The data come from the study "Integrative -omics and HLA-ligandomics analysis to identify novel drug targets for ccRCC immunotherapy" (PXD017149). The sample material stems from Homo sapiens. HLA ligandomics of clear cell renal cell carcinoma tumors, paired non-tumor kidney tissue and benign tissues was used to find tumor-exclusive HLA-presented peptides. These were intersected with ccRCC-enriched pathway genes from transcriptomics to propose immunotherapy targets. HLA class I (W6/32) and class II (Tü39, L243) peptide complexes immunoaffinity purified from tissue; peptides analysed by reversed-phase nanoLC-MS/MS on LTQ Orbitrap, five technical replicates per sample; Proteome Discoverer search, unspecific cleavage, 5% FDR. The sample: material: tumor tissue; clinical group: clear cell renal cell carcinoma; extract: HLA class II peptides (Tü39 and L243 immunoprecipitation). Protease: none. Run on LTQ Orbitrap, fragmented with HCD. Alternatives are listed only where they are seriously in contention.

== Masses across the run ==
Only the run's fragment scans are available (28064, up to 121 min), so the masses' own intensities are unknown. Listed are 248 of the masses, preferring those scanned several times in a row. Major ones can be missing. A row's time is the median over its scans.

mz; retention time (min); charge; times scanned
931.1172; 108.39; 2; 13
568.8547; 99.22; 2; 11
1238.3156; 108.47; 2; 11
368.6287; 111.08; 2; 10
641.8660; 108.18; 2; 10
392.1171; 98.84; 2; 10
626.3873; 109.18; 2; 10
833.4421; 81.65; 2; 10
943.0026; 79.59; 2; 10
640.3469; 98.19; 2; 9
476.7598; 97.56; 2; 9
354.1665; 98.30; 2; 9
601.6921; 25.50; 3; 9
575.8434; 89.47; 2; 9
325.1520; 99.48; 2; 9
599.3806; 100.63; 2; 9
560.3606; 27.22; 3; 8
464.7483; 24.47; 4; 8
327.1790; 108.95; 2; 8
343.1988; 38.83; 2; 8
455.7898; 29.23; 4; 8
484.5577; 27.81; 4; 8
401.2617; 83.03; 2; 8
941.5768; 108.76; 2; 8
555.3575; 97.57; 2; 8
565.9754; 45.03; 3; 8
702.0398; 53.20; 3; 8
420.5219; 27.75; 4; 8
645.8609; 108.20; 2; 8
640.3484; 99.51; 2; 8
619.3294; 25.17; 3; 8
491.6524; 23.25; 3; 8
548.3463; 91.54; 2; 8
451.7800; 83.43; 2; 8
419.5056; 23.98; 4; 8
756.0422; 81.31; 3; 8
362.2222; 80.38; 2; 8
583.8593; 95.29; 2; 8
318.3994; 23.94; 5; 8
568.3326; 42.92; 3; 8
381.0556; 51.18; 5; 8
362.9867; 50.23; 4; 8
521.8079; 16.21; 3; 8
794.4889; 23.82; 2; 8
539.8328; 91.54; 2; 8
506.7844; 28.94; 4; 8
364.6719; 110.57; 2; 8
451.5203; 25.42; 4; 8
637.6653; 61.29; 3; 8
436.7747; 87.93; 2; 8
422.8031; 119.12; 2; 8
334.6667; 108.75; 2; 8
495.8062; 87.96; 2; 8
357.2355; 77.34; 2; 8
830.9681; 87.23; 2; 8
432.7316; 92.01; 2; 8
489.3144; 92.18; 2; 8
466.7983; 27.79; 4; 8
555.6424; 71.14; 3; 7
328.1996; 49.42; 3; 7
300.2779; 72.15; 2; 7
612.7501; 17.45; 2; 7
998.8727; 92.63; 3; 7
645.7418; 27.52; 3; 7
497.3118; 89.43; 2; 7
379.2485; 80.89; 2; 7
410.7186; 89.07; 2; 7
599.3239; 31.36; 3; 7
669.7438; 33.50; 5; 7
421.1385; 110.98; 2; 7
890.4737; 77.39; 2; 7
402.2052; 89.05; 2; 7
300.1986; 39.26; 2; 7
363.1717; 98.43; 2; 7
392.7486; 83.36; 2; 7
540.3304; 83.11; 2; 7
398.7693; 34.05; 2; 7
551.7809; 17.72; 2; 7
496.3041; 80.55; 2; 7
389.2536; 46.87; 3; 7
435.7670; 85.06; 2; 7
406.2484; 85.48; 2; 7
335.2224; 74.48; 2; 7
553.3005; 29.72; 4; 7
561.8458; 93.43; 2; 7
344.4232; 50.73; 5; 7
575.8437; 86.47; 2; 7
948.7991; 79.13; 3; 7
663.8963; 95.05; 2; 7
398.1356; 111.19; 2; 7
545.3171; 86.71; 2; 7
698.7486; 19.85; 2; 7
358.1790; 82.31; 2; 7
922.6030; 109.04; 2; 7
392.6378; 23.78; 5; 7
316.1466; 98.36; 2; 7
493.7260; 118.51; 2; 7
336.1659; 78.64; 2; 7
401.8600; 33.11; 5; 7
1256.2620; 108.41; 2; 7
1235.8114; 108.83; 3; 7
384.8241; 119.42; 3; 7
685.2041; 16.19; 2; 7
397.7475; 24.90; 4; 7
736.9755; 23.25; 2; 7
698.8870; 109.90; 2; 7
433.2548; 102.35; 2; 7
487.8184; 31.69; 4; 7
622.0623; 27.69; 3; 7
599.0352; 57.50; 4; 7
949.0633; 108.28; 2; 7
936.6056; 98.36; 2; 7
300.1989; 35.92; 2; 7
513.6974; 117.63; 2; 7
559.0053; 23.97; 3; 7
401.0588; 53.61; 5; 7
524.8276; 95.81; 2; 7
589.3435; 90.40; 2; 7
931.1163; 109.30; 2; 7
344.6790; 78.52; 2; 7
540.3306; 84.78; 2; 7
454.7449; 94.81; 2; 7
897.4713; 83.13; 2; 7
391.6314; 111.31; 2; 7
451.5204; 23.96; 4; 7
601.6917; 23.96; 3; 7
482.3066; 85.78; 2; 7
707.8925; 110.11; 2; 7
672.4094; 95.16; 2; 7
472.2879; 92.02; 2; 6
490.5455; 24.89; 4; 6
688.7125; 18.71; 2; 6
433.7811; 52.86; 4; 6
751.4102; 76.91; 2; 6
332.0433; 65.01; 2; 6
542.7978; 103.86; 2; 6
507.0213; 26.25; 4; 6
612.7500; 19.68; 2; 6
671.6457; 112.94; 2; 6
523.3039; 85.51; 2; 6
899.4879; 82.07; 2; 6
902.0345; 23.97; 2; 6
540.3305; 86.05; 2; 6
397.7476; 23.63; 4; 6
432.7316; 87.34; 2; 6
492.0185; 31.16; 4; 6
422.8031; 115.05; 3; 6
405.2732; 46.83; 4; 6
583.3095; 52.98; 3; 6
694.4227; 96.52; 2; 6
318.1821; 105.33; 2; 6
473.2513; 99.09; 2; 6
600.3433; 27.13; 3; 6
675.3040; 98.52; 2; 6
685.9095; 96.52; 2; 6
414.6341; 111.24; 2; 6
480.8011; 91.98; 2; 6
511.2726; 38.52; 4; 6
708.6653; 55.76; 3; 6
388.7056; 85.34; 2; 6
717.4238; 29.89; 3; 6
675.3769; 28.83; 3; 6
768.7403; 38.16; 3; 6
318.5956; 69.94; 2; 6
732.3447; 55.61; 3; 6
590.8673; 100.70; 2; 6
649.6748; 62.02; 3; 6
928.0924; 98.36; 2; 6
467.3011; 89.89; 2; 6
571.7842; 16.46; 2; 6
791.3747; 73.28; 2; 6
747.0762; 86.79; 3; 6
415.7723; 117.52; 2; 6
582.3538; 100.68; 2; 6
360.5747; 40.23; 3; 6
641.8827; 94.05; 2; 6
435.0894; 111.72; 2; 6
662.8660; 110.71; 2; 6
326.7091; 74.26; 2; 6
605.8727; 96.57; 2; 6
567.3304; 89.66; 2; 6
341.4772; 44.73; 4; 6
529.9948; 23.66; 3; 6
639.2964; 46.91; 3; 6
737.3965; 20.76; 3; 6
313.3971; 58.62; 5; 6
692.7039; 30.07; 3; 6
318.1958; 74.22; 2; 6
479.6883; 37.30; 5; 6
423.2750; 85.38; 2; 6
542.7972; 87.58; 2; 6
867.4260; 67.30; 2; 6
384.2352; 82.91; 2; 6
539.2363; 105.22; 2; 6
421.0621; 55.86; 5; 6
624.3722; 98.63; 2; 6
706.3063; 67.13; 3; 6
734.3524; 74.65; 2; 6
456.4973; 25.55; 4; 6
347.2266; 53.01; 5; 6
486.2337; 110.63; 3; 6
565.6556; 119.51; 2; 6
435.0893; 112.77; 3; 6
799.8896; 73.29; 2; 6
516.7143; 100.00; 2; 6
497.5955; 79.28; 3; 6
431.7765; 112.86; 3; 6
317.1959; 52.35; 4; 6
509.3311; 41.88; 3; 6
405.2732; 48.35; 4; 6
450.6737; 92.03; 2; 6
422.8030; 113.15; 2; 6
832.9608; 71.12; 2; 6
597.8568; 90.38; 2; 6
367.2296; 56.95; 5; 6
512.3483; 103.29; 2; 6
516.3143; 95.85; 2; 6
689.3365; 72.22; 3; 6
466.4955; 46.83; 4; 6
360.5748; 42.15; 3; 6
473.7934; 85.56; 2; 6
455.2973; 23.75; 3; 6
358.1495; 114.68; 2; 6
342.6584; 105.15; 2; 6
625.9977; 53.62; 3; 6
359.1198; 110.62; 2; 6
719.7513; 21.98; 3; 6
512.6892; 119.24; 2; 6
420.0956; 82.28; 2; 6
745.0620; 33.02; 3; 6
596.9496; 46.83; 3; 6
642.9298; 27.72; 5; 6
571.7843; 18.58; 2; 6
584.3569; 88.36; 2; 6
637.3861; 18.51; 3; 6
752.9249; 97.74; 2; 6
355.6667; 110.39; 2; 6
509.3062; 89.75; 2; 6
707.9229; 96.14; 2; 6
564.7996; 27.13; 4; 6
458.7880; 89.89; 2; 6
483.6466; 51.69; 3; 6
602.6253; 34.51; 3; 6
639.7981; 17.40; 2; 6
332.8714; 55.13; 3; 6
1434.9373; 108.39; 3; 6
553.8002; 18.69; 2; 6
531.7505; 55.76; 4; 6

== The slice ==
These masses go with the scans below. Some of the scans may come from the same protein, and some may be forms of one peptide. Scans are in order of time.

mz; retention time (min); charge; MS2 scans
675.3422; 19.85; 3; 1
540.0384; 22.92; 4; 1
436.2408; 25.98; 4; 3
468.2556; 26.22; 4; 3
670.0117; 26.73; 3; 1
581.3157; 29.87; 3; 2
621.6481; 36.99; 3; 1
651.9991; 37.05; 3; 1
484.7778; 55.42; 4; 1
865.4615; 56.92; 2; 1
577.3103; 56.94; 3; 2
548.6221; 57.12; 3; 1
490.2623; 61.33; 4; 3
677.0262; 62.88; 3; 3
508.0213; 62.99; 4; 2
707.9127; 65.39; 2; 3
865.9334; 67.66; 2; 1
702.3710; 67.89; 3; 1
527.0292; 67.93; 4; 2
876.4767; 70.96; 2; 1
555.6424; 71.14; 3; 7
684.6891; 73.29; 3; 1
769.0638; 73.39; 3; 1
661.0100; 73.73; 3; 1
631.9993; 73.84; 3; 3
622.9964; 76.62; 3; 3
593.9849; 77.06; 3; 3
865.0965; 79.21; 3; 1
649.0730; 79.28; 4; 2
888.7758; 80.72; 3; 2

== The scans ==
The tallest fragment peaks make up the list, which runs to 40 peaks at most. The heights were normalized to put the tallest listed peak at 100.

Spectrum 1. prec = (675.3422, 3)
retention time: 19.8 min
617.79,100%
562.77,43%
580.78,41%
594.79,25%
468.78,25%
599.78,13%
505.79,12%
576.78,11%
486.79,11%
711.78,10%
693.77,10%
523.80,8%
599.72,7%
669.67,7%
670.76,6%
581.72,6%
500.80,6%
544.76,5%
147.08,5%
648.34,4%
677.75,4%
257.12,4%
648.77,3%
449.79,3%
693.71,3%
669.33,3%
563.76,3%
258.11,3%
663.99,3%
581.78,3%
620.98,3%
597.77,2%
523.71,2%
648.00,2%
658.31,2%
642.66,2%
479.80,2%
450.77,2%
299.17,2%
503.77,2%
Matched peaks: 147.08 (y1) | 299.17 (b3) | 257.12 (y2-18) | 258.11 (y2-17) | 669.33 (precursor-18^3) | 669.67 (precursor-17^3)
Peptide: QAVLHM(+15.99)EQRKQQQQQQ [0.60]

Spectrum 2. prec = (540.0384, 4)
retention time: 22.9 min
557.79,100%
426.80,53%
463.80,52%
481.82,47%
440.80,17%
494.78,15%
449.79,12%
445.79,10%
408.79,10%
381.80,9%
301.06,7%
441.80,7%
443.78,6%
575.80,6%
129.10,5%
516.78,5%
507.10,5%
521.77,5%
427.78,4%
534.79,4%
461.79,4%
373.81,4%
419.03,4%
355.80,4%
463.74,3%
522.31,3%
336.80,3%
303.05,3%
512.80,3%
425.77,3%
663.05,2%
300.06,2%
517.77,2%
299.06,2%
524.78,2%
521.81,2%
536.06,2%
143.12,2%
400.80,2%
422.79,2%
Matched peaks: none made
Peptide: no peptide assigned

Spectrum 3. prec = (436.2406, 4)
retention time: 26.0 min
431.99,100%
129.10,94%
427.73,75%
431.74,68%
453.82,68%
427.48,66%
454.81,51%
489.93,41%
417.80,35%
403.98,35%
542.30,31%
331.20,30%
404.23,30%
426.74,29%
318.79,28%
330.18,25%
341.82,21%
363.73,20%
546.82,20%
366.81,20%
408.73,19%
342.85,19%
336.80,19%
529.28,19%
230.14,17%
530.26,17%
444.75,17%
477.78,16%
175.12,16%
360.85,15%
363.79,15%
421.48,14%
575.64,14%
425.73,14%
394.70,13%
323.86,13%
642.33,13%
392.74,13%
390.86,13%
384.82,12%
Matched peaks: 175.12 (y1) | 230.14 (y3^2) | 330.18 (y5^2) | 394.70 (y6^2) | 530.26 (y9^2) | 403.98 (y13^4) | 477.78 (b8^2) | 542.30 (b9^2) | 642.33 (b11^2) | 431.74 (precursor-18^4) | 431.99 (precursor-17^4) | 404.23 (y13^4+i)
Peptide: EKLRRAAEEAERQR [0.90]

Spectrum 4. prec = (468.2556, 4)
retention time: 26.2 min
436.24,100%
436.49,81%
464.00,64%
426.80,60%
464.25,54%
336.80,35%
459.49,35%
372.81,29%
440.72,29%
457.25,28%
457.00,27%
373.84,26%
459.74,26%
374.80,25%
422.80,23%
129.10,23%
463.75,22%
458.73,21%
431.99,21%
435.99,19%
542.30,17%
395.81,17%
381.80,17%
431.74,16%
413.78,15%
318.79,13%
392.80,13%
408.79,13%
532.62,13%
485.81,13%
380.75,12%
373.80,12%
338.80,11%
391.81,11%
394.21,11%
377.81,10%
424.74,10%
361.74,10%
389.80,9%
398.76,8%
Against scan 3, the neutral mass is about 128.06 Da heavier. Recurring here: that scan's b9^2. Moved by the same mass, divided by the ion's charge: that scan's y5^2 to 394.21 (y6^2 here), y6^2 to 458.73 (y7^2 here), y13^4 to 435.99 (y14^4 here).
Matched peaks: 394.21 (y6^2) | 458.73 (y7^2) | 435.99 (y14^4) | 542.30 (b9^2) | 463.75 (precursor-18^4) | 464.00 (precursor-17^4) | 464.25 (precursor-17^4+i)
Peptide: EKLRRAAEEAERQRQ [0.60]

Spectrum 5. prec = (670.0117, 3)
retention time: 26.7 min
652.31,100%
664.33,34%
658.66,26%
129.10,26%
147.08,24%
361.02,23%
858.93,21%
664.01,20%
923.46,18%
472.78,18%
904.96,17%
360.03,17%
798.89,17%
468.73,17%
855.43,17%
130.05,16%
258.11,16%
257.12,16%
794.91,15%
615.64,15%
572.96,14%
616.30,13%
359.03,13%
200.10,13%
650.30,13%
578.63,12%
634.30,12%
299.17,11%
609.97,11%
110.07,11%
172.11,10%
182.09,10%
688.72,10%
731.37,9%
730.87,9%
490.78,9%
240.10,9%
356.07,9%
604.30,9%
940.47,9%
Matched peaks: 147.08 (y1) | 798.89 (y12^2) | 855.43 (y13^2) | 904.96 (y14^2) | 940.47 (y15^2) | 200.10 (b2) | 299.17 (b3) | 130.05 (y1-17) | 257.12 (y2-18) | 258.11 (y2-17) | 182.09 (b2-18) | 730.87 (b12-17^2) | 794.91 (b13-17^2) | 858.93 (b14-17^2) | 172.11 (a2) | 664.01 (precursor-18^3) | 664.33 (precursor-17^3) | 110.07 (imm. H) | 731.37 (b12-17^2+i)
Peptide: QAVLHMEQRKQQQQQQ [0.90]

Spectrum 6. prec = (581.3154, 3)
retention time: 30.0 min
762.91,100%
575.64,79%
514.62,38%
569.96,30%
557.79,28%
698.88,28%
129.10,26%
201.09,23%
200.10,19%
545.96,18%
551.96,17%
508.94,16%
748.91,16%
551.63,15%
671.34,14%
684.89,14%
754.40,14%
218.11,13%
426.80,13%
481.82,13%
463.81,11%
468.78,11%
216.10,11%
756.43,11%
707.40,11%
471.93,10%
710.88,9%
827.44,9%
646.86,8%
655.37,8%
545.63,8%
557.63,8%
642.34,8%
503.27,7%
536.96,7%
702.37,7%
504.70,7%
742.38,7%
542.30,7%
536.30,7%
Matched peaks: 218.11 (y2) | 536.30 (y9^2) | 216.10 (b2) | 542.30 (b5) | 671.34 (b6) | 742.38 (b7) | 642.34 (b11^2) | 698.88 (b12^2) | 762.91 (b13^2) | 200.10 (y2-18) | 201.09 (y2-17) | 754.40 (b13-17^2) | 575.64 (precursor-17^3)
Peptide: SQGRLEAQKRELQQA [0.99]

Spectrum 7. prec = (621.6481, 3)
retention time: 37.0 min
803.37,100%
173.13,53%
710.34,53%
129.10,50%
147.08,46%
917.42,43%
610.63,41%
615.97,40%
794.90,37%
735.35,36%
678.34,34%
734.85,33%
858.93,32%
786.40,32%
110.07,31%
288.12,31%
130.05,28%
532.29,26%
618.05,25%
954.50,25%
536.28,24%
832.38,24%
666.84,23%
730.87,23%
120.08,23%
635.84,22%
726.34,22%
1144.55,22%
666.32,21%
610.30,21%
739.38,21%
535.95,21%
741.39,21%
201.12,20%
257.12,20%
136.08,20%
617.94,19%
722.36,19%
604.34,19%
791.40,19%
Matched peaks: 147.08 (y1) | 536.28 (y8^2) | 666.32 (y10^2) | 734.85 (y11^2) | 791.40 (y12^2) | 532.29 (b5) | 666.84 (b11^2) | 730.87 (b12^2) | 794.90 (b13^2) | 858.93 (b14^2) | 130.05 (y1-17) | 257.12 (y2-18) | 726.34 (y11-17^2) | 722.36 (b12-17^2) | 786.40 (b13-17^2) | 615.97 (precursor-17^3) | 110.07 (imm. H) | 735.35 (y11^2+i)
Peptide: (-17.03)-QAVLHMEQRKQQQQQ [0.99]

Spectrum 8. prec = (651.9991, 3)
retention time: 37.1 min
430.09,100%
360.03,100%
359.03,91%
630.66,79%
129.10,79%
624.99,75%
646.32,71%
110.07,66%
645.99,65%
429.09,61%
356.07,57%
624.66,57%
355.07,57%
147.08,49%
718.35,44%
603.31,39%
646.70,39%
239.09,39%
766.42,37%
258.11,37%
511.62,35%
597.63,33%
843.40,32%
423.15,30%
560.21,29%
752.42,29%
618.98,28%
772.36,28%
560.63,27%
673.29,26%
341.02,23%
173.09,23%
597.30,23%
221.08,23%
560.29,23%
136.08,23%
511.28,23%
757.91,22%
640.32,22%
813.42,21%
Matched peaks: 147.08 (y1) | 423.15 (y3) | 560.21 (y4) | 673.29 (y5) | 772.36 (y6) | 843.40 (y7) | 813.42 (y13^2) | 766.42 (b13^2) | 258.11 (y2-18) | 173.09 (a2) | 630.66 (precursor-64^3) | 645.99 (precursor-18^3) | 646.32 (precursor-17^3) | 110.07 (imm. H)
Peptide: EAQKRELQQAVLHM(+15.99)EQ [0.90]

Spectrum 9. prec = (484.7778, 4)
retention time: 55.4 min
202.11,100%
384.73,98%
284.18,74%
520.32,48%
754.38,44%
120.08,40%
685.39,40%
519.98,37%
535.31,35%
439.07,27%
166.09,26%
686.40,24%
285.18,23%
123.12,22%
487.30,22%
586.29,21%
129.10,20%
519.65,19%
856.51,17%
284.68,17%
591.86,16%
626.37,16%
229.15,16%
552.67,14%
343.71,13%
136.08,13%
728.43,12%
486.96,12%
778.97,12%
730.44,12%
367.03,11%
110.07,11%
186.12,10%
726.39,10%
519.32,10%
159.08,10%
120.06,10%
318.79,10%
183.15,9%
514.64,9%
Matched peaks: 686.40 (y5) | 343.71 (y5^2) | 856.51 (y7) | 535.31 (y9^2) | 591.86 (y10^2) | 586.29 (b6) | 754.38 (b8) | 129.10 (y1-18) | 159.08 (a2) | 726.39 (a8) | 110.07 (imm. H) | 120.08 (imm. F)
Peptide: DAVRGSPAINVAVHVFRK [0.90]

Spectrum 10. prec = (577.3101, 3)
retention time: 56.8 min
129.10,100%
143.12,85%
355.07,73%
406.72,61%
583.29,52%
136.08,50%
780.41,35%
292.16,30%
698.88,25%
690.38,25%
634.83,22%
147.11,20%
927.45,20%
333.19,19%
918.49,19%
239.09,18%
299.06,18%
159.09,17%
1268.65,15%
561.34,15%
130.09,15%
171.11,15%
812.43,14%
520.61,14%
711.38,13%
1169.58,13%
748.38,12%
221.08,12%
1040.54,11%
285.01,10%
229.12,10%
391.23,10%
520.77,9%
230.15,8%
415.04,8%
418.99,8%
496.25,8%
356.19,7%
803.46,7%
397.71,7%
Matched peaks: 147.11 (y1) | 333.19 (y2) | 496.25 (y3) | 583.29 (y4) | 711.38 (y5) | 356.19 (y5^2) | 812.43 (y6) | 406.72 (y6^2) | 927.45 (y7) | 1040.54 (y8) | 520.77 (y8^2) | 1169.58 (y9) | 1268.65 (y10) | 634.83 (y10^2) | 698.88 (y11^2) | 780.41 (y12^2) | 520.61 (y12^3) | 171.11 (b2) | 561.34 (b5) | 690.38 (b6) | 803.46 (b7) | 918.49 (b8) | 129.10 (y1-18) | 130.09 (y1-17) | 397.71 (y6-18^2) | 143.12 (a2) | 229.12 (internal VE) | 230.15 (internal TK) | 292.16 (internal YK) | 391.23 (internal YKV) | 136.08 (imm. Y) | 159.09 (imm. W)
Peptide: GIYKVEIDTKSYWK [0.65] / GLYKVELDTKSYWK [0.30]
These differ only by I and L, which have the same mass.

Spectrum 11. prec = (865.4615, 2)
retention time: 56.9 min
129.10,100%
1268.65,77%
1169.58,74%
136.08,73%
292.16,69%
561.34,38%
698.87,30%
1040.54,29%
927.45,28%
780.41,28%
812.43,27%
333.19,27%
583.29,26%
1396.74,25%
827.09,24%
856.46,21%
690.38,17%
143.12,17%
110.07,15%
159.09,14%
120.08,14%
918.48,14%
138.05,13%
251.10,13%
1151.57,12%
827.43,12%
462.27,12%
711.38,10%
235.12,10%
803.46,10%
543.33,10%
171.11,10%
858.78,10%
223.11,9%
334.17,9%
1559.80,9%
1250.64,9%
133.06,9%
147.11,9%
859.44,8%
Matched peaks: 147.11 (y1) | 333.19 (y2) | 583.29 (y4) | 711.38 (y5) | 812.43 (y6) | 927.45 (y7) | 1040.54 (y8) | 1169.58 (y9) | 1268.65 (y10) | 1396.74 (y11) | 698.87 (y11^2) | 1559.80 (y12) | 780.41 (y12^2) | 171.11 (b2) | 334.17 (b3) | 462.27 (b4) | 561.34 (b5) | 690.38 (b6) | 803.46 (b7) | 129.10 (y1-18) | 1151.57 (y9-18) | 1250.64 (y10-18) | 543.33 (b5-18) | 143.12 (a2) | 856.46 (precursor-18^2) | 223.11 (internal SY-28) | 251.10 (internal SY) | 292.16 (internal YK) | 136.08 (imm. Y) | 159.09 (imm. W)
Peptide: GIYKVEIDTKSYWK [0.65] / GLYKVELDTKSYWK [0.30]
These differ only by I and L, which have the same mass.

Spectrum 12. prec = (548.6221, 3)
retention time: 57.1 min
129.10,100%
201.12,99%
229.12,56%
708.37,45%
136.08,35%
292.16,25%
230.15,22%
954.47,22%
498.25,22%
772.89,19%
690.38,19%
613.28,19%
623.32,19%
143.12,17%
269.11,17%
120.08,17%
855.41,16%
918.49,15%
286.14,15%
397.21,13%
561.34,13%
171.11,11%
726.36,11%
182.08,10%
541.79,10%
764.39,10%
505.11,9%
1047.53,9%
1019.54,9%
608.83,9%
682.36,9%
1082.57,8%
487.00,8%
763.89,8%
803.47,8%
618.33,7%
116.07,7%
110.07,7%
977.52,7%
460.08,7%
Matched peaks: 182.08 (y1) | 269.11 (y2) | 397.21 (y3) | 498.25 (y4) | 613.28 (y5) | 726.36 (y6) | 855.41 (y7) | 954.47 (y8) | 1082.57 (y9) | 541.79 (y9^2) | 623.32 (y10^2) | 708.37 (y12^2) | 772.89 (y13^2) | 229.12 (b2) | 286.14 (b3) | 690.38 (b6) | 918.49 (b8) | 763.89 (y13-18^2) | 201.12 (a2) | 143.12 (internal GI-28) | 171.11 (internal GI) | 230.15 (internal TK) | 292.16 (internal YK) | 136.08 (imm. Y) | 764.39 (y13-18^2+i)
Peptide: VEGIYKVEIDTKSY [0.65] / VEGLYKVELDTKSY [0.30]
These differ only by I and L, which have the same mass.

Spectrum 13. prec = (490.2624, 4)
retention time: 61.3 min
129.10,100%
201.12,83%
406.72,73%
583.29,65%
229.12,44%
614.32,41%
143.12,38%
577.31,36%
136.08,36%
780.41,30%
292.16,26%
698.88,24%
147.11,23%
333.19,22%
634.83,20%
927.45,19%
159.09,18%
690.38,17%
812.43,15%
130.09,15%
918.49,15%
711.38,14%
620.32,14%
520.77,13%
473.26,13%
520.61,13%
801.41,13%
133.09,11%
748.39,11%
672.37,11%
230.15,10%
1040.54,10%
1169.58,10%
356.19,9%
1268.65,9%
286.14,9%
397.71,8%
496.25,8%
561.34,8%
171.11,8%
Matched peaks: 147.11 (y1) | 333.19 (y2) | 496.25 (y3) | 583.29 (y4) | 711.38 (y5) | 356.19 (y5^2) | 812.43 (y6) | 406.72 (y6^2) | 927.45 (y7) | 1040.54 (y8) | 520.77 (y8^2) | 1169.58 (y9) | 1268.65 (y10) | 634.83 (y10^2) | 698.88 (y11^2) | 780.41 (y12^2) | 520.61 (y12^3) | 577.31 (y14^3) | 620.32 (y15^3) | 229.12 (b2) | 286.14 (b3) | 690.38 (b6) | 918.49 (b8) | 129.10 (y1-18) | 130.09 (y1-17) | 397.71 (y6-18^2) | 672.37 (b6-18) | 201.12 (a2) | 143.12 (internal GI-28) | 171.11 (internal GI) | 230.15 (internal TK) | 292.16 (internal YK) | 136.08 (imm. Y) | 159.09 (imm. W)
Peptide: VEGIYKVEIDTKSYWK [0.65] / VEGLYKVELDTKSYWK [0.30]
These differ only by I and L, which have the same mass.

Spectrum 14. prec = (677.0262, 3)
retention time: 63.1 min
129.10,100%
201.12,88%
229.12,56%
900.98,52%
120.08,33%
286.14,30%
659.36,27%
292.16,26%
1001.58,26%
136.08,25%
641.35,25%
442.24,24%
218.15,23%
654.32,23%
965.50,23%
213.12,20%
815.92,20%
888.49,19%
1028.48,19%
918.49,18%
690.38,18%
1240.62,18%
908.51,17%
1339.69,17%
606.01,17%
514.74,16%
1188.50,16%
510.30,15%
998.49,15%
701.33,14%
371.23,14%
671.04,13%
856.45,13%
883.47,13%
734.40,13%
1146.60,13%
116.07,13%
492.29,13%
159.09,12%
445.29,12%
Matched peaks: 218.15 (y2) | 654.32 (y5) | 883.47 (y7) | 442.24 (y7^2) | 998.49 (y8) | 1240.62 (y10) | 1339.69 (y11) | 734.40 (y12^2) | 815.92 (y13^2) | 900.98 (y15^2) | 965.50 (y16^2) | 229.12 (b2) | 286.14 (b3) | 690.38 (b6) | 918.49 (b8) | 1146.60 (b10) | 201.12 (a2) | 292.16 (internal YK) | 136.08 (imm. Y) | 159.09 (imm. W)
Peptide: VEGIYKVEIDTKSYWKA [0.99]

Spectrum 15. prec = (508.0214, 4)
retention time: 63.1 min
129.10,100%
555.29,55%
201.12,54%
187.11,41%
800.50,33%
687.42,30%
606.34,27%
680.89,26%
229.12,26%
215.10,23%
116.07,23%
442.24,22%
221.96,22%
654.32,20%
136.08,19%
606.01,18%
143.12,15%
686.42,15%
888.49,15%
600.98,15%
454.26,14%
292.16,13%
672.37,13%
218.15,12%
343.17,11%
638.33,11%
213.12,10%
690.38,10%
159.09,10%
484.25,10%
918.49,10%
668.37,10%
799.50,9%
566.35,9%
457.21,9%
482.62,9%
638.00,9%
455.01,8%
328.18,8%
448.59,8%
Same neutral mass as scan 14, in a different charge state and at about the same time. The peaks in common include that scan's b2, b6, b8, y2, y5 and y7^2.
Matched peaks: 218.15 (y2) | 654.32 (y5) | 442.24 (y7^2) | 600.98 (y15^3) | 229.12 (b2) | 690.38 (b6) | 918.49 (b8) | 672.37 (b6-18) | 201.12 (a2) | 136.08 (imm. Y) | 159.09 (imm. W)
Peptide: VEGIYKVEIDTKSYWKA [0.90]

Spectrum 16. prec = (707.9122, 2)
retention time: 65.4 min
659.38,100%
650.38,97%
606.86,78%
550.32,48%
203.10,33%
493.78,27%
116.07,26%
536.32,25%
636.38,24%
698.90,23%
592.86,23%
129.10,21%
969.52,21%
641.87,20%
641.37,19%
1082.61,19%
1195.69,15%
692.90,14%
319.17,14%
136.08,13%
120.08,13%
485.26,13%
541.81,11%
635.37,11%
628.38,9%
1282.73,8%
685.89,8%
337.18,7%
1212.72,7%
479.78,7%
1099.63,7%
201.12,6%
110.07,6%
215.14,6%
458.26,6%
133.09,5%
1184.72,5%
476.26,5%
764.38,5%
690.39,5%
Matched peaks: 116.07 (y1) | 203.10 (y2) | 458.26 (b8^2) | 493.78 (b9^2) | 1099.63 (b10) | 550.32 (b10^2) | 1212.72 (b11) | 606.86 (b11^2) | 650.38 (b12^2) | 969.52 (b9-17) | 485.26 (b9-17^2) | 1082.61 (b10-17) | 541.81 (b10-17^2) | 1195.69 (b11-17) | 1282.73 (b12-17) | 641.37 (b12-18^2) | 1184.72 (a11) | 698.90 (precursor-18^2) | 201.12 (internal LS) | 215.14 (internal TI) | 136.08 (imm. Y) | 641.87 (b12-18^2+i)
Peptide: GPRRYTIAALLSP [0.90]

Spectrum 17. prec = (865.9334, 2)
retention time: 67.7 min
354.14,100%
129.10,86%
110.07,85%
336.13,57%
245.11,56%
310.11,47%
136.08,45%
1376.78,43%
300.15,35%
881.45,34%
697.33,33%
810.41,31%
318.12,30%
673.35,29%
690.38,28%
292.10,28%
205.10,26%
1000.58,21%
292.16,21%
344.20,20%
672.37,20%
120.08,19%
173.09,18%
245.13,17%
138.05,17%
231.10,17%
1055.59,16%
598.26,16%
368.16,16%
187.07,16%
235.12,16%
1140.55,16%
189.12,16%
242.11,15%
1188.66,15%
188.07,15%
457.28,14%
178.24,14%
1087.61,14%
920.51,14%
Matched peaks: 205.10 (y1) | 368.16 (y2) | 1140.55 (y9) | 187.07 (b2) | 300.15 (b3) | 690.38 (b6) | 672.37 (b6-18) | 673.35 (b6-17) | 136.08 (imm. Y)
Peptide: EGIYKVEIDTKSYW [0.60] / EGLYKVELDTKSYW [0.30]
These differ only by I and L, which have the same mass.
Probably co-isolated: DTHPFVIAKTELSTAV (2+), giving 189.12 (y2) | 354.14 (b3) | 598.26 (b5) | 697.33 (b6) | 810.41 (b7) | 881.45 (b8)

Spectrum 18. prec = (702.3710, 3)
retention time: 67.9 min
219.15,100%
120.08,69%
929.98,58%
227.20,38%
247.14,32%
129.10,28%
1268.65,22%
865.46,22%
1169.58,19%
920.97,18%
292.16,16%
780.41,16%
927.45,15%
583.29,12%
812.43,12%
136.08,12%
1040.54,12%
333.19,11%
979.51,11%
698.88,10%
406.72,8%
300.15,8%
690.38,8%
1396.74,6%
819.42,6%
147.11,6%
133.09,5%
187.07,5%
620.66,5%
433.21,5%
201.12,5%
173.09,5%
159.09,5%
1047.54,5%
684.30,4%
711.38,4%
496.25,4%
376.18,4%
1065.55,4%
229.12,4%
Matched peaks: 147.11 (y1) | 333.19 (y2) | 496.25 (y3) | 583.29 (y4) | 711.38 (y5) | 812.43 (y6) | 406.72 (y6^2) | 927.45 (y7) | 1040.54 (y8) | 1169.58 (y9) | 1268.65 (y10) | 1396.74 (y11) | 698.88 (y11^2) | 780.41 (y12^2) | 865.46 (y14^2) | 929.98 (y15^2) | 979.51 (y16^2) | 247.14 (b2) | 376.18 (b3) | 433.21 (b4) | 1065.55 (b9) | 129.10 (y1-18) | 920.97 (y15-18^2) | 219.15 (a2) | 187.07 (internal EG) | 201.12 (internal VE-28) | 229.12 (internal VE) | 292.16 (internal YK) | 300.15 (internal EGI) | 120.08 (imm. F) | 136.08 (imm. Y) | 159.09 (imm. W)
Peptide: FVEGIYKVEIDTKSYWK [0.65] / FVEGLYKVELDTKSYWK [0.30]
These differ only by I and L, which have the same mass.

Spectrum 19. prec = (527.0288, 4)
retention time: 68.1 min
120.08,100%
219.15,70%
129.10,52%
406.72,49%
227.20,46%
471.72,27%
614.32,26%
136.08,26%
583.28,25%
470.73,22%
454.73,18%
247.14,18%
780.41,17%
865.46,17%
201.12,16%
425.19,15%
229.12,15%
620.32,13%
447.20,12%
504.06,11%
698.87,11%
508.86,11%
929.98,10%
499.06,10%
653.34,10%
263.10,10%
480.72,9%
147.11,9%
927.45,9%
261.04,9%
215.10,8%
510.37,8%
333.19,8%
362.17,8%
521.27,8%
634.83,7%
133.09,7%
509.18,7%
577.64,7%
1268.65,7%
Matched peaks: 147.11 (y1) | 333.19 (y2) | 583.28 (y4) | 406.72 (y6^2) | 927.45 (y7) | 1268.65 (y10) | 634.83 (y10^2) | 698.87 (y11^2) | 780.41 (y12^2) | 865.46 (y14^2) | 929.98 (y15^2) | 620.32 (y15^3) | 653.34 (y16^3) | 247.14 (b2) | 129.10 (y1-18) | 219.15 (a2) | 201.12 (internal VE-28) | 229.12 (internal VE) | 120.08 (imm. F) | 136.08 (imm. Y)
Peptide: FVEGIYKVEIDTKSYWK [0.65] / FVEGLYKVELDTKSYWK [0.30]
These differ only by I and L, which have the same mass.

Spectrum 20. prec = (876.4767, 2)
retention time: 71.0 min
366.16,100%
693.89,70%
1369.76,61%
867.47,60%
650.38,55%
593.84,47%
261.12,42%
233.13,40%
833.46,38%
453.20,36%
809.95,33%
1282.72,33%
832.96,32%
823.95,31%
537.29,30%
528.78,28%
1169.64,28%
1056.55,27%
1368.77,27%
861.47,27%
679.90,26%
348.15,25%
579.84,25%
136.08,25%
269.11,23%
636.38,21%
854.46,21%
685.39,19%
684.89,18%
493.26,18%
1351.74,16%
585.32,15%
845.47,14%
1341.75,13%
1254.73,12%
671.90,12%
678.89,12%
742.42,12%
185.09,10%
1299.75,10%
Matched peaks: 269.11 (y2) | 366.16 (y3) | 453.20 (y4) | 832.96 (y15^2) | 537.29 (b10^2) | 593.84 (b11^2) | 1299.75 (b12) | 650.38 (b12^2) | 693.89 (b13^2) | 742.42 (b14^2) | 823.95 (b15^2) | 348.15 (y3-18) | 493.26 (b9-17^2) | 1056.55 (b10-17) | 528.78 (b10-17^2) | 1169.64 (b11-17) | 585.32 (b11-17^2) | 1282.72 (b12-17) | 1368.77 (b13-18) | 1369.76 (b13-17) | 684.89 (b13-18^2) | 685.39 (b13-17^2) | 867.47 (precursor-18^2) | 185.09 (internal SP) | 233.13 (internal PY-28) | 261.12 (internal PY) | 136.08 (imm. Y) | 833.46 (y15^2+i)
Peptide: SGPRRYTIAALLSPYS [0.90]

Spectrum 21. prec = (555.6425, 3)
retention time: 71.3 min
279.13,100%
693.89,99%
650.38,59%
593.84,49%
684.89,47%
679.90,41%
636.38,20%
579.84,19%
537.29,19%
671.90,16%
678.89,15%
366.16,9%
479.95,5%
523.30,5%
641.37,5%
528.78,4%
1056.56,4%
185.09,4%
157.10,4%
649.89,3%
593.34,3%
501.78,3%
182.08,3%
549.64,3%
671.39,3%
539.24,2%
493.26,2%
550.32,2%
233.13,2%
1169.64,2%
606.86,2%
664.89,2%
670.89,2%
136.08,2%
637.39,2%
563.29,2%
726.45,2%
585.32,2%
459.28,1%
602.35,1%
Against scan 20, the neutral mass is about 87.03 Da lighter. The peaks in common include scan 20's b10^2, b11^2, b12^2 and b13^2. Moved by the same mass: that scan's y2 to 182.08 (y1 here), y3 to 279.13 (y2 here), y4 to 366.16 (y3 here).
Matched peaks: 182.08 (y1) | 279.13 (y2) | 366.16 (y3) | 501.78 (b9^2) | 537.29 (b10^2) | 593.84 (b11^2) | 650.38 (b12^2) | 693.89 (b13^2) | 493.26 (b9-17^2) | 1056.56 (b10-17) | 528.78 (b10-17^2) | 1169.64 (b11-17) | 585.32 (b11-17^2) | 641.37 (b12-18^2) | 684.89 (b13-18^2) | 549.64 (precursor-18^3) | 157.10 (internal SP-28) | 185.09 (internal SP) | 136.08 (imm. Y)
Peptide: SGPRRYTIAALLSPY [0.90]

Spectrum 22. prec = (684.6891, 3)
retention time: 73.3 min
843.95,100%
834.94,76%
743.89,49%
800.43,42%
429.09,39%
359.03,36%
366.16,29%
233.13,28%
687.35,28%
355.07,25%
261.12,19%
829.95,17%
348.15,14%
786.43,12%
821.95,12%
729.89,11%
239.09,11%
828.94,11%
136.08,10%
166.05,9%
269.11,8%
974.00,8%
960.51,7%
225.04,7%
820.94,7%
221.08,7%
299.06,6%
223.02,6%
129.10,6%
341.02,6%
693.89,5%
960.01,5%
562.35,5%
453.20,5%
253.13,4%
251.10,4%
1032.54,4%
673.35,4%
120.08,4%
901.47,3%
Compared with scan 20, this peptide measures about 300.11 Da heavier. The peaks in common include that scan's y2, y3 and y4. Moved by the same mass, divided by the ion's charge: scan 20's b10^2 to 687.35 (b13^2 here), b11^2 to 743.89 (b14^2 here), b12^2 to 800.43 (b15^2 here), b13^2 to 843.95 (b16^2 here), b15^2 to 974.00 (b18^2 here).
Matched peaks: 269.11 (y2) | 366.16 (y3) | 453.20 (y4) | 687.35 (b13^2) | 743.89 (b14^2) | 800.43 (b15^2) | 843.95 (b16^2) | 974.00 (b18^2) | 251.10 (y2-18) | 348.15 (y3-18) | 834.94 (b16-18^2) | 233.13 (internal PY-28) | 261.12 (internal PY) | 136.08 (imm. Y)
Peptide: ANDSGPRRYTIAALLSPYS [0.90]

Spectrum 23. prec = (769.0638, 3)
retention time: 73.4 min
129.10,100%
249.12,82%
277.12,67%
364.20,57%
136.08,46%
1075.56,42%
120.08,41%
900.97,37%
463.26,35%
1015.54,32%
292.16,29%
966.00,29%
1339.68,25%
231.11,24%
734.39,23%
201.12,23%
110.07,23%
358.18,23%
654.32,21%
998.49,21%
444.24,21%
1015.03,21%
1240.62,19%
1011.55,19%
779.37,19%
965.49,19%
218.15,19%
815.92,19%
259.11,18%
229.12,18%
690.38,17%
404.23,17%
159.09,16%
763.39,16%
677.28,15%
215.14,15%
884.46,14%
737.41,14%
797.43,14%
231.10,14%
Relative to scan 14, this peptide measures about 276.11 Da heavier. The peaks in common include that scan's y5, y8, y10, y11, y12^2, y13^2, y15^2 and y16^2.
Matched peaks: 218.15 (y2) | 404.23 (y3) | 654.32 (y5) | 998.49 (y8) | 1240.62 (y10) | 1339.68 (y11) | 734.39 (y12^2) | 815.92 (y13^2) | 900.97 (y15^2) | 965.49 (y16^2) | 1015.03 (y17^2) | 277.12 (b2) | 201.12 (y2-17) | 259.11 (b2-18) | 358.18 (b3-18) | 249.12 (a2) | 763.39 (precursor-17^3) | 229.12 (internal VE) | 292.16 (internal YK) | 120.08 (imm. F) | 136.08 (imm. Y) | 159.09 (imm. W) | 966.00 (y16^2+i) | 1015.54 (y17^2+i)
Peptide: EFVEGIYKVEIDTKSYWKA [0.99]

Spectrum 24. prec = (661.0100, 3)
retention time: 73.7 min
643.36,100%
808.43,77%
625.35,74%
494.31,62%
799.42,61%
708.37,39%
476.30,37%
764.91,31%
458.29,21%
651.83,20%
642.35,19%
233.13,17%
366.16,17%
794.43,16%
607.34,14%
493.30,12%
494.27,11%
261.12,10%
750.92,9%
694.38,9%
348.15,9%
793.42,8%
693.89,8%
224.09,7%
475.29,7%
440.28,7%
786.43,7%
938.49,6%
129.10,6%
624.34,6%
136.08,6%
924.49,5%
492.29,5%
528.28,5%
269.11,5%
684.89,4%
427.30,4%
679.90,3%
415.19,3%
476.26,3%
Compared with scan 22, the neutral mass is about 71.04 Da lighter. Shared peaks include scan 22's y2 and y3. Shifted by that mass, divided by the ion's charge: scan 22's b13^2 to 651.83 (b12^2 here), b14^2 to 708.37 (b13^2 here), b15^2 to 764.91 (b14^2 here), b16^2 to 808.43 (b15^2 here), b18^2 to 938.49 (b17^2 here).
Matched peaks: 269.11 (y2) | 366.16 (y3) | 651.83 (b12^2) | 708.37 (b13^2) | 764.91 (b14^2) | 808.43 (b15^2) | 938.49 (b17^2) | 348.15 (y3-18) | 799.42 (b15-18^2) | 136.08 (imm. Y)
Peptide: NDSGPRRYTIAALLSPYS [0.90]

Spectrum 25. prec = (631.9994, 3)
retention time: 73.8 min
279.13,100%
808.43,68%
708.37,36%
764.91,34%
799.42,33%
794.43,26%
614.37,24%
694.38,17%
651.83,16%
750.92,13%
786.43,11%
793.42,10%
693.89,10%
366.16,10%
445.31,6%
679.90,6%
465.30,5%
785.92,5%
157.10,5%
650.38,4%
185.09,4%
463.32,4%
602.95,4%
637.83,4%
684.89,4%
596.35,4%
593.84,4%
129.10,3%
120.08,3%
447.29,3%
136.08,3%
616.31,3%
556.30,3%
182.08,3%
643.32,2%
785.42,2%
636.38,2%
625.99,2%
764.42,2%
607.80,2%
Relative to scan 24, the neutral mass is about 87.03 Da lighter. Shared peaks include that scan's b12^2, b13^2, b14^2 and b15^2. Moved by the same mass: scan 24's y2 to 182.08 (y1 here), y3 to 279.13 (y2 here).
Matched peaks: 182.08 (y1) | 279.13 (y2) | 366.16 (y3) | 616.31 (b11^2) | 651.83 (b12^2) | 708.37 (b13^2) | 764.91 (b14^2) | 808.43 (b15^2) | 607.80 (b11-17^2) | 643.32 (b12-17^2) | 799.42 (b15-18^2) | 625.99 (precursor-18^3) | 157.10 (internal SP-28) | 185.09 (internal SP) | 136.08 (imm. Y)
Peptide: NDSGPRRYTIAALLSPY [0.90]

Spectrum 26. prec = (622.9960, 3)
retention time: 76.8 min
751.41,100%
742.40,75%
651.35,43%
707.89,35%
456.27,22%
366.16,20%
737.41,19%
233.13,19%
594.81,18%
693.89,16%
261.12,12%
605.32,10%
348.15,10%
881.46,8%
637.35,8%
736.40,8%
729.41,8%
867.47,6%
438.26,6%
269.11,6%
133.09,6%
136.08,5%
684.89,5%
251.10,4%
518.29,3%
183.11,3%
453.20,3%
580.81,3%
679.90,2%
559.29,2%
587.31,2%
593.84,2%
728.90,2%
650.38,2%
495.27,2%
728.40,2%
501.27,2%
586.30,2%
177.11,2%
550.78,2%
Compared with scan 24, the neutral mass is about 114.04 Da lighter. Shared peaks include that scan's y2 and y3. Shifted by that mass, divided by the ion's charge: scan 24's b12^2 to 594.81 (b11^2 here), b13^2 to 651.35 (b12^2 here), b14^2 to 707.89 (b13^2 here), b15^2 to 751.41 (b14^2 here), b17^2 to 881.46 (b16^2 here).
Matched peaks: 269.11 (y2) | 366.16 (y3) | 453.20 (y4) | 559.29 (b10^2) | 594.81 (b11^2) | 651.35 (b12^2) | 707.89 (b13^2) | 751.41 (b14^2) | 881.46 (b16^2) | 251.10 (y2-18) | 348.15 (y3-18) | 867.47 (y16-18^2) | 550.78 (b10-17^2) | 586.30 (b11-17^2) | 742.40 (b14-18^2) | 233.13 (internal PY-28) | 261.12 (internal PY) | 136.08 (imm. Y)
Peptide: DSGPRRYTIAALLSPYS [0.90]

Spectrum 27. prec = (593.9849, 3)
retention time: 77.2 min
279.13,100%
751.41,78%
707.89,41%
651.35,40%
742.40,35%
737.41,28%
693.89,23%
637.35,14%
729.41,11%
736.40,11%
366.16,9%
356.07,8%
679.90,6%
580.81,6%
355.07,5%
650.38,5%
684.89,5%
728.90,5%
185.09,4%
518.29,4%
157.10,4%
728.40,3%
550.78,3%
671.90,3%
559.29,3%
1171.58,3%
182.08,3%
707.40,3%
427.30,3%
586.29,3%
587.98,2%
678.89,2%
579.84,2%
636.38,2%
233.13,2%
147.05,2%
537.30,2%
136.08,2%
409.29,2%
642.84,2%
Relative to scan 26, the neutral mass is about 87.03 Da lighter. The peaks in common include scan 26's b10^2, b12^2, b13^2 and b14^2. Shifted by that mass: scan 26's y2 to 182.08 (y1 here), y3 to 279.13 (y2 here), y4 to 366.16 (y3 here).
Matched peaks: 182.08 (y1) | 279.13 (y2) | 366.16 (y3) | 559.29 (b10^2) | 651.35 (b12^2) | 707.89 (b13^2) | 751.41 (b14^2) | 550.78 (b10-17^2) | 1171.58 (b11-17) | 586.29 (b11-17^2) | 642.84 (b12-17^2) | 742.40 (b14-18^2) | 587.98 (precursor-18^3) | 157.10 (internal SP-28) | 185.09 (internal SP) | 136.08 (imm. Y)
Peptide: DSGPRRYTIAALLSPY [0.90]

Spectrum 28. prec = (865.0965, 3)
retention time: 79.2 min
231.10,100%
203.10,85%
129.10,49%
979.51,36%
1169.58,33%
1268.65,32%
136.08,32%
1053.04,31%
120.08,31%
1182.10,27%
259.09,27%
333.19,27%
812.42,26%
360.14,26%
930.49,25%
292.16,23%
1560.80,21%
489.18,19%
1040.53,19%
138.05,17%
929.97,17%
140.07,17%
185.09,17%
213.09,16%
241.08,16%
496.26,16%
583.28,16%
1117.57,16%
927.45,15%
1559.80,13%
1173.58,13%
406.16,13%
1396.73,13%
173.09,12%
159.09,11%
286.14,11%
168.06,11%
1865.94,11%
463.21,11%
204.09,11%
Matched peaks: 333.19 (y2) | 496.26 (y3) | 583.28 (y4) | 812.42 (y6) | 927.45 (y7) | 1040.53 (y8) | 1169.58 (y9) | 1268.65 (y10) | 1396.73 (y11) | 1559.80 (y12) | 929.97 (y15^2) | 979.51 (y16^2) | 1053.04 (y17^2) | 1117.57 (y18^2) | 1182.10 (y19^2) | 231.10 (b2) | 360.14 (b3) | 489.18 (b4) | 129.10 (y1-18) | 1173.58 (y19-17^2) | 213.09 (b2-18) | 203.10 (a2) | 241.08 (internal EE-18) | 259.09 (internal EE) | 286.14 (internal VEG) | 292.16 (internal YK) | 406.16 (internal EEF) | 463.21 (internal EGIY) | 120.08 (imm. F) | 136.08 (imm. Y) | 159.09 (imm. W) | 1560.80 (y12+i)
Peptide: TEEEFVEGIYKVEIDTKSYWK [0.99]

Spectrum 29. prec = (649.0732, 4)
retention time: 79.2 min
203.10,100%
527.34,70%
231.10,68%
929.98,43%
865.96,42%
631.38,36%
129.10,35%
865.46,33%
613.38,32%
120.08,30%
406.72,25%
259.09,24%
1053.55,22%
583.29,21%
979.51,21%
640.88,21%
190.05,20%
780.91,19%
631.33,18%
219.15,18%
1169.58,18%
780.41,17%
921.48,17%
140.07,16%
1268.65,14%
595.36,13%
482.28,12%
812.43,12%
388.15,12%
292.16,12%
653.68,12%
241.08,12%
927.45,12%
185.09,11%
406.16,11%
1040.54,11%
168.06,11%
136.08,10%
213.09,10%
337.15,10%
Same neutral mass as scan 28, in a different charge state and at about the same time. Shared peaks include scan 28's y4, y6, y7, y8, y9, y10, y15^2 and y16^2.
Matched peaks: 583.29 (y4) | 812.43 (y6) | 406.72 (y6^2) | 927.45 (y7) | 1040.54 (y8) | 1169.58 (y9) | 1268.65 (y10) | 780.41 (y12^2) | 865.46 (y14^2) | 929.98 (y15^2) | 979.51 (y16^2) | 231.10 (b2) | 129.10 (y1-18) | 213.09 (b2-18) | 203.10 (a2) | 241.08 (internal EE-18) | 259.09 (internal EE) | 292.16 (internal YK) | 388.15 (internal EEF-18) | 406.16 (internal EEF) | 120.08 (imm. F) | 136.08 (imm. Y) | 780.91 (y12^2+i) | 865.96 (y14^2+i)
Peptide: TEEEFVEGIYKVEIDTKSYWK [0.99]

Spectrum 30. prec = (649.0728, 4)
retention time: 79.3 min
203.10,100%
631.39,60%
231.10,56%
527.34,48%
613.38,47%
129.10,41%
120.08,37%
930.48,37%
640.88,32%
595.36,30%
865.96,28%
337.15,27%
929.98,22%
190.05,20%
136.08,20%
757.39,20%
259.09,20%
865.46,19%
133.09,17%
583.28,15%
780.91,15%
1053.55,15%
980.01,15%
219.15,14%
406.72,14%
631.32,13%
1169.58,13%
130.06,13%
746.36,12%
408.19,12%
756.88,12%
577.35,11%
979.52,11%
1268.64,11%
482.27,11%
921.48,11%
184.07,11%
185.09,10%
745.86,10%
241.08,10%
Same precursor as scan 29 and at about the same time. Recurring here: scan 29's b2, y4, y6^2, y9, y10, y14^2, y15^2 and y16^2.
Matched peaks: 583.28 (y4) | 406.72 (y6^2) | 1169.58 (y9) | 1268.64 (y10) | 865.46 (y14^2) | 929.98 (y15^2) | 979.52 (y16^2) | 231.10 (b2) | 129.10 (y1-18) | 203.10 (a2) | 120.08 (imm. F) | 136.08 (imm. Y) | 865.96 (y14^2+i) | 930.48 (y15^2+i) | 980.01 (y16^2+i)
Peptide: TEEEFVEGIYKVEIDTKSYWK [0.90]

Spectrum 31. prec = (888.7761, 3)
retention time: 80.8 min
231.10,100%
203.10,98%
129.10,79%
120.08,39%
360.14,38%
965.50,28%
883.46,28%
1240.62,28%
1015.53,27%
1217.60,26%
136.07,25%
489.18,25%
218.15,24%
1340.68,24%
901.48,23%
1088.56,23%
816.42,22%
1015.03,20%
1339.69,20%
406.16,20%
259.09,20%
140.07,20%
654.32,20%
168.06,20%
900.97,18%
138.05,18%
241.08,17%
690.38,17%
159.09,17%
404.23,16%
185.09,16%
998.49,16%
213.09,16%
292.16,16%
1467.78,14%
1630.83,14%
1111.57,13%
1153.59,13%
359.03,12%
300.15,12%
Against scan 28, the neutral mass is about 71.04 Da heavier. The peaks in common include that scan's b2, b3 and b4. Shifted by that mass: scan 28's y2 to 404.23 (y3 here), y4 to 654.32 (y5 here), y6 to 883.46 (y7 here), y7 to 998.49 (y8 here), y8 to 1111.57 (y9 here).
Matched peaks: 218.15 (y2) | 404.23 (y3) | 654.32 (y5) | 883.46 (y7) | 998.49 (y8) | 1111.57 (y9) | 1240.62 (y10) | 1339.69 (y11) | 1467.78 (y12) | 1630.83 (y13) | 900.97 (y15^2) | 965.50 (y16^2) | 1015.03 (y17^2) | 1088.56 (y18^2) | 1217.60 (y20^2) | 231.10 (b2) | 360.14 (b3) | 489.18 (b4) | 213.09 (b2-18) | 203.10 (a2) | 241.08 (internal EE-18) | 259.09 (internal EE) | 292.16 (internal YK) | 300.15 (internal EGI) | 406.16 (internal EEF) | 120.08 (imm. F) | 136.07 (imm. Y) | 159.09 (imm. W) | 901.48 (y15^2+i) | 1015.53 (y17^2+i) | 1340.68 (y11+i)
Peptide: TEEEFVEGIYKVEIDTKSYWKA [0.99]

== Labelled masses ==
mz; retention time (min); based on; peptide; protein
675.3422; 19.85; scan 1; QAVLHM(+15.99)EQRKQQQQQQ (uncertain); NUCB1, if the peptide is right
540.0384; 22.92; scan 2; unlabelled; -
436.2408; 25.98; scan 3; EKLRRAAEEAERQR; HGS
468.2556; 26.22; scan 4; EKLRRAAEEAERQRQ (uncertain); HGS, if the peptide is right
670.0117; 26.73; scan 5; QAVLHMEQRKQQQQQQ; NUCB1
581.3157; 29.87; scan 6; SQGRLEAQKRELQQA; NUCB1
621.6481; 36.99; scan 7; (-17.03)-QAVLHMEQRKQQQQQ; NUCB1
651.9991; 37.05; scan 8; EAQKRELQQAVLHM(+15.99)EQ; NUCB1
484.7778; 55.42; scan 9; DAVRGSPAINVAVHVFRK; TTR
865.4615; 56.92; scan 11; GIYKVEIDTKSYWK (I or L uncertain); TTR
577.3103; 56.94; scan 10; GIYKVEIDTKSYWK (I or L uncertain); TTR
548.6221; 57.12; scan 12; VEGIYKVEIDTKSY (I or L uncertain); TTR
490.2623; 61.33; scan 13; VEGIYKVEIDTKSYWK (I or L uncertain); TTR
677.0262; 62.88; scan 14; VEGIYKVEIDTKSYWKA; TTR
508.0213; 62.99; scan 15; VEGIYKVEIDTKSYWKA; TTR
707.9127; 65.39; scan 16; GPRRYTIAALLSP; TTR
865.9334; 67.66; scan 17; EGIYKVEIDTKSYW (I or L uncertain); TTR
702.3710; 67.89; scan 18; FVEGIYKVEIDTKSYWK (I or L uncertain); TTR
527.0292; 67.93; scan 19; FVEGIYKVEIDTKSYWK (I or L uncertain); TTR
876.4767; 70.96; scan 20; SGPRRYTIAALLSPYS; TTR
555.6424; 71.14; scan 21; SGPRRYTIAALLSPY; TTR
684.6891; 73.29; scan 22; ANDSGPRRYTIAALLSPYS; TTR
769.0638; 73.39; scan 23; EFVEGIYKVEIDTKSYWKA; TTR
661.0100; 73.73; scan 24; NDSGPRRYTIAALLSPYS; TTR
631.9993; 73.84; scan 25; NDSGPRRYTIAALLSPY; TTR
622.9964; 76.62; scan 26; DSGPRRYTIAALLSPYS; TTR
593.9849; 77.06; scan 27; DSGPRRYTIAALLSPY; TTR
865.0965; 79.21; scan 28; TEEEFVEGIYKVEIDTKSYWK; TTR
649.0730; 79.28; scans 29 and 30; TEEEFVEGIYKVEIDTKSYWK; TTR
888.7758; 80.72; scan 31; TEEEFVEGIYKVEIDTKSYWKA; TTR

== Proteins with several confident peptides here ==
- Scans 5, 6, 7 and 8: 4 peptides of Nucleobindin-1 (NUCB1, Q02818). These scans cover residues 378-406 of its 461 residues. Scan 1 may belong here too.
- Scans 9, 10, 11, 12, 13, 14, 15, 16, 17, 18, 19, 20, 21, 22, 23, 24, 25, 26, 27, 28, 29, 30 and 31: 18 peptides of Transthyretin (TTR, P02766). These scans cover residues 38-55, 80-101 and 117-135 of its 147 residues.